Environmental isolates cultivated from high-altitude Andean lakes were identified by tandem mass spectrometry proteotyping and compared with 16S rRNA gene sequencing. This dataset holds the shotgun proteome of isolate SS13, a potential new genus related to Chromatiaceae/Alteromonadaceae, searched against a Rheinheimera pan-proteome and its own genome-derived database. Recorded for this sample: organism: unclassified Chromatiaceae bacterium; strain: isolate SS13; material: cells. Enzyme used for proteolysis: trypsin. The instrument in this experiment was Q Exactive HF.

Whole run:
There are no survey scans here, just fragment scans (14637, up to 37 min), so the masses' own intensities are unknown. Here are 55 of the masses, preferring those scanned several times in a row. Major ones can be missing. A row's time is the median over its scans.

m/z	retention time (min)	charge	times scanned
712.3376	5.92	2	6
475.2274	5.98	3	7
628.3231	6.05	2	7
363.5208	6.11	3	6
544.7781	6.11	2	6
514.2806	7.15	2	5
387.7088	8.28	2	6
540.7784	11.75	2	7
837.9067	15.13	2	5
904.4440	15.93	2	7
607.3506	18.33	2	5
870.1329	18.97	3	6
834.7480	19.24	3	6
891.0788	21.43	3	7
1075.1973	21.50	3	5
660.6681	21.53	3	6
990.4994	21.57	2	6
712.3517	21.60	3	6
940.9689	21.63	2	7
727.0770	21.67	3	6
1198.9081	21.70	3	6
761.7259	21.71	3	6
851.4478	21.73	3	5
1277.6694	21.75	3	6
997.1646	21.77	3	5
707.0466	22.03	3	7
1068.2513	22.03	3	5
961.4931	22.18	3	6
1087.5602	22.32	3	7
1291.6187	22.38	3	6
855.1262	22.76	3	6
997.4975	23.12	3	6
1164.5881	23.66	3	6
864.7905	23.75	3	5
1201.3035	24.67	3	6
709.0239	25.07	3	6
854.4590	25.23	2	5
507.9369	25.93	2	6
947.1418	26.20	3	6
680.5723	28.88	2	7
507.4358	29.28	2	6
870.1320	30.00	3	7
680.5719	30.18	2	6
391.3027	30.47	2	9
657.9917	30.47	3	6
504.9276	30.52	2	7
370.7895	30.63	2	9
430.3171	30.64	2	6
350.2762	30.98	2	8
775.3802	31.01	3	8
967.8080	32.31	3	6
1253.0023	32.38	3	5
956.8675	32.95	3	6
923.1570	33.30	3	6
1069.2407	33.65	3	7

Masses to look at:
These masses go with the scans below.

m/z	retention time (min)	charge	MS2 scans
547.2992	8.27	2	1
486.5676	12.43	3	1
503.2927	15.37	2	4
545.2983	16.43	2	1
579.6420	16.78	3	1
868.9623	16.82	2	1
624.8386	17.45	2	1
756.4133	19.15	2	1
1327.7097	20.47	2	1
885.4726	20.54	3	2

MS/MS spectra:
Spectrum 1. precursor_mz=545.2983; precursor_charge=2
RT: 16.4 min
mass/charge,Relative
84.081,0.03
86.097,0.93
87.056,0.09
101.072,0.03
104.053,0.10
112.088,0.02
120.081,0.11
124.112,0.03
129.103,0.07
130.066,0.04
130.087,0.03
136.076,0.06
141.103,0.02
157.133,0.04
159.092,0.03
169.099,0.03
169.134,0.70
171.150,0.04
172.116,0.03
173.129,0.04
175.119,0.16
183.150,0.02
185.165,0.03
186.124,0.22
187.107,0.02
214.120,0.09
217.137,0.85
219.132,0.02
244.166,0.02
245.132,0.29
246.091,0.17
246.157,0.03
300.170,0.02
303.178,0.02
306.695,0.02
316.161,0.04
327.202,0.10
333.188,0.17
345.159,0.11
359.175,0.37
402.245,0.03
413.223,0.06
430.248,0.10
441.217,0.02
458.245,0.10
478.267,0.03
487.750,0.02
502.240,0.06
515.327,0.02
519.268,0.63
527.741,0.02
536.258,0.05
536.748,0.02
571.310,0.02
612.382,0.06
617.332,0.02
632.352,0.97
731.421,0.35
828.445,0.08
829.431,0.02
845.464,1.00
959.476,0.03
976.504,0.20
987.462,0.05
Peak assignments:
175.12  y1
246.16  y2
333.19  y3
519.27  y4
632.35  y5
731.42  y6
845.46  y7
976.50  y8
245.13  b2
359.18  b3
458.25  b4
316.16  y3-NH3
502.24  y4-NH3
828.45  y7-NH3
959.48  y8-NH3
441.22  b4-NH3
217.14  a2
430.25  a4
186.12  int NV-CO
214.12  int NV
246.09  int MN
300.17  int LW
327.20  int NVL
345.16  int MNV
86.10  Imm-L/I
87.06  Imm-N
104.05  Imm-M
112.09  Imm-R-NH3
159.09  Imm-W
Proposed peptide: IMNVLWSAR 99%

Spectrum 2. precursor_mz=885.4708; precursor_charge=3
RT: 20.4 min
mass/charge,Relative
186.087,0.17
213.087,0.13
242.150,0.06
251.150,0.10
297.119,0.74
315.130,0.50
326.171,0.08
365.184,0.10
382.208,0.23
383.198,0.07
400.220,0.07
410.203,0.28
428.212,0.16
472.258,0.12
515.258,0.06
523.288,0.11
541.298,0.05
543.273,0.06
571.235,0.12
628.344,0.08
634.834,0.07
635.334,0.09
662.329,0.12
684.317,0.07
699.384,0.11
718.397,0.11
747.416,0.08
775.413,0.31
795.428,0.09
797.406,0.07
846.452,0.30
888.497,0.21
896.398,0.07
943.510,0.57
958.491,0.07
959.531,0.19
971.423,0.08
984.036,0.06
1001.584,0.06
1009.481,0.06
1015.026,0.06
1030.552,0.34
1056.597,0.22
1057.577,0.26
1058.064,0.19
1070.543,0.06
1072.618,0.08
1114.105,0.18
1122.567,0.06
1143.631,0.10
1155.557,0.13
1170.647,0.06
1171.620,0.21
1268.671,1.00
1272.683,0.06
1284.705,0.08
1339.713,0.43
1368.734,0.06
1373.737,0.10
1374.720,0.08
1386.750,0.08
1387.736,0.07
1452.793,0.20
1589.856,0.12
Peak assignments:
718.40  y6
846.45  y7
943.51  y8
472.26  y8++
1056.60  y9
1171.62  y10
1268.67  y11
634.83  y11++
1339.71  y12
1452.79  y13
1589.86  y14
795.43  y14++
984.04  y17++
1114.11  y19++
1170.65  y20++
315.13  b3
428.21  b4
541.30  b5
1386.75  b12
297.12  b3-H2O
410.20  b4-H2O
523.29  b5-H2O
1368.73  b12-H2O
400.22  a4
186.09  int GQ
213.09  int PD
242.15  int QI
251.15  int LH
326.17  int PDL
515.26  int TYLH
571.24  int PQTED
684.32  int PQTEDL
635.33  y11++ M+1
Proposed peptide: EGQILFTYLHLAPDLPQTEDLIK 99%

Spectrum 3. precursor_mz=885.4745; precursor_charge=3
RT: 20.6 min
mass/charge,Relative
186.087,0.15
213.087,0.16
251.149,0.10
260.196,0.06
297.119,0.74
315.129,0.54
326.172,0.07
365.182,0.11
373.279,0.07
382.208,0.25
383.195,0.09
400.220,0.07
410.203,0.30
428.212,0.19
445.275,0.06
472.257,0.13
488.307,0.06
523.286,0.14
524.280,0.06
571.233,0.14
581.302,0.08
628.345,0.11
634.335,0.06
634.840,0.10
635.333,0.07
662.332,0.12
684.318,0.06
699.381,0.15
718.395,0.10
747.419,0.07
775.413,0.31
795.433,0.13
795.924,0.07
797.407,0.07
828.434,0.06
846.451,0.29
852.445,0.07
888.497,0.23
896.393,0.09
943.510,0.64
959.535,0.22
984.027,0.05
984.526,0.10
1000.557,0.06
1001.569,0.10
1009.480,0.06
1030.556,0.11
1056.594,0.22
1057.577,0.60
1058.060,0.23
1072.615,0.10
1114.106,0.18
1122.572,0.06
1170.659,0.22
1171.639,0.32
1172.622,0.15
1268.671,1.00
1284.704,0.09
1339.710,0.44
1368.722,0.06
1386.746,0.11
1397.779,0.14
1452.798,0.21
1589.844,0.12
The same precursor as scan 2 and at about the same time. The peaks in common include scan 2's y11++, y12, y13, y14, y14++, y17++, y19++ and y20++.
Peak assignments:
260.20  y2
373.28  y3
488.31  y4
718.40  y6
846.45  y7
943.51  y8
472.26  y8++
1056.59  y9
1171.64  y10
1268.67  y11
634.84  y11++
1339.71  y12
1452.80  y13
1589.84  y14
795.43  y14++
984.03  y17++
1057.58  y18++
1114.11  y19++
1170.66  y20++
315.13  b3
428.21  b4
1386.75  b12
828.43  y7-H2O
297.12  b3-H2O
410.20  b4-H2O
523.29  b5-H2O
524.28  b5-NH3
1368.72  b12-H2O
400.22  a4
186.09  int GQ
213.09  int PD
251.15  int LH
326.17  int PDL
571.23  int PQTED
684.32  int PQTEDL
984.53  y17++ M+1
Proposed peptide: EGQILFTYLHLAPDLPQTEDLIK 99%

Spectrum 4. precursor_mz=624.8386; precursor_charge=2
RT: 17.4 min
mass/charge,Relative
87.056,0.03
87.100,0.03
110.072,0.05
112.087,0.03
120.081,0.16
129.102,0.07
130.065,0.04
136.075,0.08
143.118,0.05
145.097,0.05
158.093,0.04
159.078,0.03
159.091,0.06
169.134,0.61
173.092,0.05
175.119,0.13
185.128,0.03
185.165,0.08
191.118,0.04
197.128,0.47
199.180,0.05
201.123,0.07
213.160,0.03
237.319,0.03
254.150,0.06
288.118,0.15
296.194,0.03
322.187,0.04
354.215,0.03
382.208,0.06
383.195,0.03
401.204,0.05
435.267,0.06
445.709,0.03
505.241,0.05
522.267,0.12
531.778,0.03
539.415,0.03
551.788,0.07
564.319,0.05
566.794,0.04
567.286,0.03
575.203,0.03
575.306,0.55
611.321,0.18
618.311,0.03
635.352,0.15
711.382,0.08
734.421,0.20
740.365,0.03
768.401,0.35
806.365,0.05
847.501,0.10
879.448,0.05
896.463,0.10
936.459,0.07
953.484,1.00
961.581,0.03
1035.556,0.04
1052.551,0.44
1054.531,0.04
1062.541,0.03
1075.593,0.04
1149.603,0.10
Peak assignments:
175.12  y1
322.19  y2
435.27  y3
564.32  y4
711.38  y5
768.40  y6
896.46  y7
953.48  y8
1052.55  y9
1149.60  y10
575.31  y10++
197.13  b2
296.19  b3
158.09  y1-NH3
936.46  y8-NH3
566.79  y10-NH3++
169.13  a2
254.15  int PVG
382.21  int PVGQ
112.09  Imm-R-NH3
120.08  Imm-F
Proposed peptide: VPVGQGFELFR 99%

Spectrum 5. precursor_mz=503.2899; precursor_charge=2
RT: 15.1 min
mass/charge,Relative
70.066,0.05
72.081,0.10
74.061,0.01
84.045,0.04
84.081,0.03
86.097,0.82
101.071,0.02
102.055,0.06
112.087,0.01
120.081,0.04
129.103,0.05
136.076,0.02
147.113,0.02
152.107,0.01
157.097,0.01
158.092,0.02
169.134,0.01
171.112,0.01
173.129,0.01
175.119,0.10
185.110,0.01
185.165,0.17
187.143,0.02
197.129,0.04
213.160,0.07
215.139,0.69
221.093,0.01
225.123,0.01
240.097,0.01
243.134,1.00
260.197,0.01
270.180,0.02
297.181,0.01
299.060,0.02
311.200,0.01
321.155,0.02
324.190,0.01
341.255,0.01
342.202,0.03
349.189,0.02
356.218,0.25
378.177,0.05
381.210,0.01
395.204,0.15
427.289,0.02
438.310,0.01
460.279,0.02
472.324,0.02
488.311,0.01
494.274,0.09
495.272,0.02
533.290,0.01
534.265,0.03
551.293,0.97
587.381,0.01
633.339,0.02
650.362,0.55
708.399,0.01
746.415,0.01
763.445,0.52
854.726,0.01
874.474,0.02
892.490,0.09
Peak assignments:
175.12  y1
395.20  y3
494.27  y4
551.29  y5
650.36  y6
763.45  y7
892.49  y8
243.13  b2
356.22  b3
158.09  y1-NH3
321.16  y2-NH3
378.18  y3-NH3
534.27  y5-NH3
633.34  y6-NH3
746.42  y7-NH3
874.47  y8-H2O
225.12  b2-H2O
215.14  a2
129.10  int VG-CO
157.10  int VG
185.17  int LV-CO
213.16  int LV
221.09  int GY
270.18  int LVG
324.19  int ELV-H2O
342.20  int ELV
72.08  Imm-V
84.05  Imm-E-H2O
86.10  Imm-L/I
102.06  Imm-E
112.09  Imm-R-NH3
136.08  Imm-Y
Proposed peptide: LELVGVGYR 99%

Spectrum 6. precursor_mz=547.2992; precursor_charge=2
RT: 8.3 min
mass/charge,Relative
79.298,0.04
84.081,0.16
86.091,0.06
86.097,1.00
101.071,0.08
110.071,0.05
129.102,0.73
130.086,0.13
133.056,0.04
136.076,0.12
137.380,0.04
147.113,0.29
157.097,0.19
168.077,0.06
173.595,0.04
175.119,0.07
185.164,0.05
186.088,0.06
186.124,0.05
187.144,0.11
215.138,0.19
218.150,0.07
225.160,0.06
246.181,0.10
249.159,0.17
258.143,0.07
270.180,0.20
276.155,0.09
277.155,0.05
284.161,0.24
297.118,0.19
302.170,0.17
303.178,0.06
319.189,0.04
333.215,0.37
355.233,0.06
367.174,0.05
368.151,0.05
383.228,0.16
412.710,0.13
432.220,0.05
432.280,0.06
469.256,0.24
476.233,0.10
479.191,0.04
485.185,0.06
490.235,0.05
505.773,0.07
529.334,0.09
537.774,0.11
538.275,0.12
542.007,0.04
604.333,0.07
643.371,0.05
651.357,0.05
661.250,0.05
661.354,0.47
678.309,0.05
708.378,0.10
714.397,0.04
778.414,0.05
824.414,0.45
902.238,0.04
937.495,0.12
Peak assignments:
147.11  y1
276.16  y2
476.23  y4
604.33  y5
661.35  y6
824.41  y7
412.71  y7++
937.50  y8
469.26  y8++
157.10  b2
270.18  b3
130.09  y1-NH3
258.14  y2-H2O
129.10  a2
186.12  int GK
249.16  int IY-CO
277.16  int IY
84.08  Imm-K-NH3
86.10  Imm-L/I
136.08  Imm-Y
Proposed peptide: GVIYGKAEEK 98%

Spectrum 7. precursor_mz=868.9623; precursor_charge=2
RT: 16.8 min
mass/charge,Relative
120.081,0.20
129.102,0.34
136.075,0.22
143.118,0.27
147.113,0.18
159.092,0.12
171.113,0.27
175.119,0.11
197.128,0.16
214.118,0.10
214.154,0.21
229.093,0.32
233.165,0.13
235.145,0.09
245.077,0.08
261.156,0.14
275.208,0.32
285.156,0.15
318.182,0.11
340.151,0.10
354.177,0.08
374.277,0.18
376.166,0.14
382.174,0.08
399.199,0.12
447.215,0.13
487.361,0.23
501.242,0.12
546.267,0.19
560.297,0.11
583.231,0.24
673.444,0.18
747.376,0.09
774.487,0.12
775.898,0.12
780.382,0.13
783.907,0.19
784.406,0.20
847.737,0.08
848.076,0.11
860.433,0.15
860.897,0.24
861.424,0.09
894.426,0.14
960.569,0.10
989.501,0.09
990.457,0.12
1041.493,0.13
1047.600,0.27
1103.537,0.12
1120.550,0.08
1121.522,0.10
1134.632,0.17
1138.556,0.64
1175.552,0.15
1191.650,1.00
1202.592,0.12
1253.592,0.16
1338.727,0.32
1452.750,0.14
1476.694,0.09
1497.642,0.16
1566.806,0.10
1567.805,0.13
Peak assignments:
147.11  y1
275.21  y2
374.28  y3
487.36  y4
673.44  y5
774.49  y6
960.57  y7
1047.60  y8
1134.63  y9
1191.65  y10
1338.73  y11
1566.81  y13
783.91  y13++
171.11  b2
285.16  b3
399.20  b4
546.27  b5
129.10  y1-H2O
382.17  b4-NH3
143.12  a2
214.12  int VN
229.09  int NN
120.08  Imm-F
159.09  Imm-W
784.41  y13++ M+1
1567.81  y13 M+1
Proposed peptide: AVNNFGSSWTWLVKK 99%

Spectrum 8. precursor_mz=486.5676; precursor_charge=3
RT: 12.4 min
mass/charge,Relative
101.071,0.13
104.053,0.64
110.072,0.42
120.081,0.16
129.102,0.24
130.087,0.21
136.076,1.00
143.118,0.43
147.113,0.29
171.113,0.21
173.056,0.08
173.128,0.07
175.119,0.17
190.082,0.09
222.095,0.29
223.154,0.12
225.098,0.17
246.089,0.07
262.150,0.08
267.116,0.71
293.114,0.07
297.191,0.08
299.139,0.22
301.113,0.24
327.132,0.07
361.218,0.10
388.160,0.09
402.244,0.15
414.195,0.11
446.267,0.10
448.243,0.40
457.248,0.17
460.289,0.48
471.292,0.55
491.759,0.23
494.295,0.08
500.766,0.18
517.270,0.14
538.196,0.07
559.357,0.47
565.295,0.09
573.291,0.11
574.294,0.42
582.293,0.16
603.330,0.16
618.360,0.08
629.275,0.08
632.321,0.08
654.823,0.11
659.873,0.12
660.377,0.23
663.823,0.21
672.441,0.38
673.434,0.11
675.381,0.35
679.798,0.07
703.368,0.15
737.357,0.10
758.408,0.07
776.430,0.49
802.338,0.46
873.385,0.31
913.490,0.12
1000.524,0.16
Peak assignments:
147.11  y1
471.29  y5
618.36  y6
675.38  y7
776.43  y8
913.49  y9
457.25  y9++
1000.52  y10
500.77  y10++
582.29  y11++
663.82  y12++
129.10  y1-H2O
130.09  y1-NH3
758.41  y8-H2O
448.24  y9-H2O++
491.76  y10-H2O++
573.29  y11-H2O++
654.82  y12-H2O++
267.12  a2
143.12  int GI-CO
171.11  int GI
225.10  int SH
299.14  int YY-CO
327.13  int YY
388.16  int YSH
104.05  Imm-M
110.07  Imm-H
120.08  Imm-F
136.08  Imm-Y
Proposed peptide: MYYSHTGFPGGIK 99%

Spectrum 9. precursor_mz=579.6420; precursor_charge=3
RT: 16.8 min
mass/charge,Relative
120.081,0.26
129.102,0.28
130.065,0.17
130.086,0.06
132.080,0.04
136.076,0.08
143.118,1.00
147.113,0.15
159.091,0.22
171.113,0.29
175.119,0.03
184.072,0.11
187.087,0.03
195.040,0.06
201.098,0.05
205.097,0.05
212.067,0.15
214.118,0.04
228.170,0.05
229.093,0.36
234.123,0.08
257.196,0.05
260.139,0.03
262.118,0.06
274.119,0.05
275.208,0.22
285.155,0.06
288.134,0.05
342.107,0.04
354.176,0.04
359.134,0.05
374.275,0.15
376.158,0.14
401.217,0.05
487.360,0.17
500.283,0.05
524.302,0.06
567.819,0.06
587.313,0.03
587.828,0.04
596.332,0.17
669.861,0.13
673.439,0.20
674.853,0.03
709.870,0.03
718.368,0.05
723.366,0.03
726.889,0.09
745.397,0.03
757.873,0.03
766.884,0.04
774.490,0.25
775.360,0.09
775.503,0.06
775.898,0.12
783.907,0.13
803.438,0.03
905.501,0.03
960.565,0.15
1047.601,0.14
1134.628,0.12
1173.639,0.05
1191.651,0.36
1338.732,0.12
Same neutral mass as scan 7, at another charge and at about the same time. Recurring here: scan 7's y4, y5, y6, y7, y8, y9, y10 and y13++.
Peak assignments:
147.11  y1
275.21  y2
374.28  y3
487.36  y4
673.44  y5
774.49  y6
960.57  y7
1047.60  y8
524.30  y8++
1134.63  y9
567.82  y9++
1191.65  y10
596.33  y10++
669.86  y11++
726.89  y12++
783.91  y13++
171.11  b2
285.16  b3
129.10  y1-H2O
130.09  y1-NH3
257.20  y2-H2O
1173.64  y10-H2O
718.37  y12-NH3++
143.12  a2
201.10  int NN-CO
205.10  int FG
214.12  int VN
228.17  int VK
229.09  int NN
234.12  int NF-CO
260.14  int WT-CO
262.12  int NF
274.12  int SW
288.13  int WT
376.16  int NNF
401.22  int TWL
500.28  int TWLV
120.08  Imm-F
159.09  Imm-W
Proposed peptide: AVNNFGSSWTWLVKK 99%

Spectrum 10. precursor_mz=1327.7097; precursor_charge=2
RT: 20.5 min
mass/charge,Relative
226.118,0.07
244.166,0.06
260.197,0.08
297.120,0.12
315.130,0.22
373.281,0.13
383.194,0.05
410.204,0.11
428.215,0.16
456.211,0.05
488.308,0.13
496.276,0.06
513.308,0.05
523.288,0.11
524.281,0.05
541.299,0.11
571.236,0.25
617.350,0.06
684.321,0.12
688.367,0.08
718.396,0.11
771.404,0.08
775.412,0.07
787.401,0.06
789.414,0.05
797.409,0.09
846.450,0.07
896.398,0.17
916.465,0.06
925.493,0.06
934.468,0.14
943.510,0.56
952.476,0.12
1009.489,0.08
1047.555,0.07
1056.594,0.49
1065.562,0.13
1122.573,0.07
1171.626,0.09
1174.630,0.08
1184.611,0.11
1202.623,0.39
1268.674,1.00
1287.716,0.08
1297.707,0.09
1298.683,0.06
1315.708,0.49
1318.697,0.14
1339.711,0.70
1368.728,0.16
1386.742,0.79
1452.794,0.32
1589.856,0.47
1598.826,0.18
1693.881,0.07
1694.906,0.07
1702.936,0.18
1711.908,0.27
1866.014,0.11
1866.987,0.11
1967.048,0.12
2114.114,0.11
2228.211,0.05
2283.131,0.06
The same neutral mass as scan 3, at another charge and at about the same time. The peaks in common include that scan's y7, y8, y9, y10, y11, y12, y13 and y14.
Peak assignments:
260.20  y2
373.28  y3
488.31  y4
617.35  y5
718.40  y6
846.45  y7
943.51  y8
1056.59  y9
1171.63  y10
1268.67  y11
1339.71  y12
1452.79  y13
1589.86  y14
1702.94  y15
1866.01  y16
1967.05  y17
2114.11  y18
315.13  b3
428.22  b4
541.30  b5
688.37  b6
789.41  b7
952.48  b8
1065.56  b9
1202.62  b10
1315.71  b11
1386.74  b12
1598.83  b14
1711.91  b15
925.49  y8-H2O
297.12  b3-H2O
410.20  b4-H2O
523.29  b5-H2O
771.40  b7-H2O
934.47  b8-H2O
1047.56  b9-H2O
1184.61  b10-H2O
1298.68  b11-NH3
1368.73  b12-H2O
1693.88  b15-H2O
1174.63  a10
1287.72  a11
1318.70  precursor-H2O++
226.12  int PQ
456.21  int PQTE
571.24  int PQTED
684.32  int PQTEDL
Proposed peptide: EGQILFTYLHLAPDLPQTEDLIK 99%

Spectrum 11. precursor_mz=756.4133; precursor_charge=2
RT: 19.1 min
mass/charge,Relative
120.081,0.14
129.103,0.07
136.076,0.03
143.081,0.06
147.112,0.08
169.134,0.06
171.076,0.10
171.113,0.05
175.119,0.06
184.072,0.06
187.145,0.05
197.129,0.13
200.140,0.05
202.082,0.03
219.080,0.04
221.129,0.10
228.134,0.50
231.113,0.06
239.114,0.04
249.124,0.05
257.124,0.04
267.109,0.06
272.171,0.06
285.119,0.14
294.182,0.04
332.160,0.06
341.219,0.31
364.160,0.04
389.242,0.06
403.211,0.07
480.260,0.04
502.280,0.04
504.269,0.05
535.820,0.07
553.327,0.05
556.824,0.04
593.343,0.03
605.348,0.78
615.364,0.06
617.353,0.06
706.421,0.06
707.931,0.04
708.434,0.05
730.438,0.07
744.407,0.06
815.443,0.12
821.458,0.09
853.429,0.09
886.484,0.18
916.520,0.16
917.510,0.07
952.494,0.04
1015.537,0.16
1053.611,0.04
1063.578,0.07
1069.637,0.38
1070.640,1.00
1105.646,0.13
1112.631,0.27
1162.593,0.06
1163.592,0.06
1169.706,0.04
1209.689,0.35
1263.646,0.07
Peak assignments:
147.11  y1
389.24  y3
504.27  y4
617.35  y5
730.44  y6
916.52  y7
1112.63  y9
556.82  y9++
1209.69  y10
605.35  y10++
202.08  b3
129.10  y1-H2O
184.07  b3-H2O
285.12  b4-H2O
294.18  int PPV
480.26  int PPVW
593.34  int PPVWI
Proposed peptide: GGSTPPVWIIDLEK 90%

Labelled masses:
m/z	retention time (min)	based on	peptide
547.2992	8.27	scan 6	GVIYGKAEEK
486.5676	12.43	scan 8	MYYSHTGFPGGIK
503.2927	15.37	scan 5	LELVGVGYR
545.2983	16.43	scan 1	IMNVLWSAR
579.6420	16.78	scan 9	AVNNFGSSWTWLVKK
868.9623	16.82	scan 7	AVNNFGSSWTWLVKK
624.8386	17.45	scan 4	VPVGQGFELFR
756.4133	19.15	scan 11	GGSTPPVWIIDLEK
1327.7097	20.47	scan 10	EGQILFTYLHLAPDLPQTEDLIK
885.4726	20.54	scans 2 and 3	EGQILFTYLHLAPDLPQTEDLIK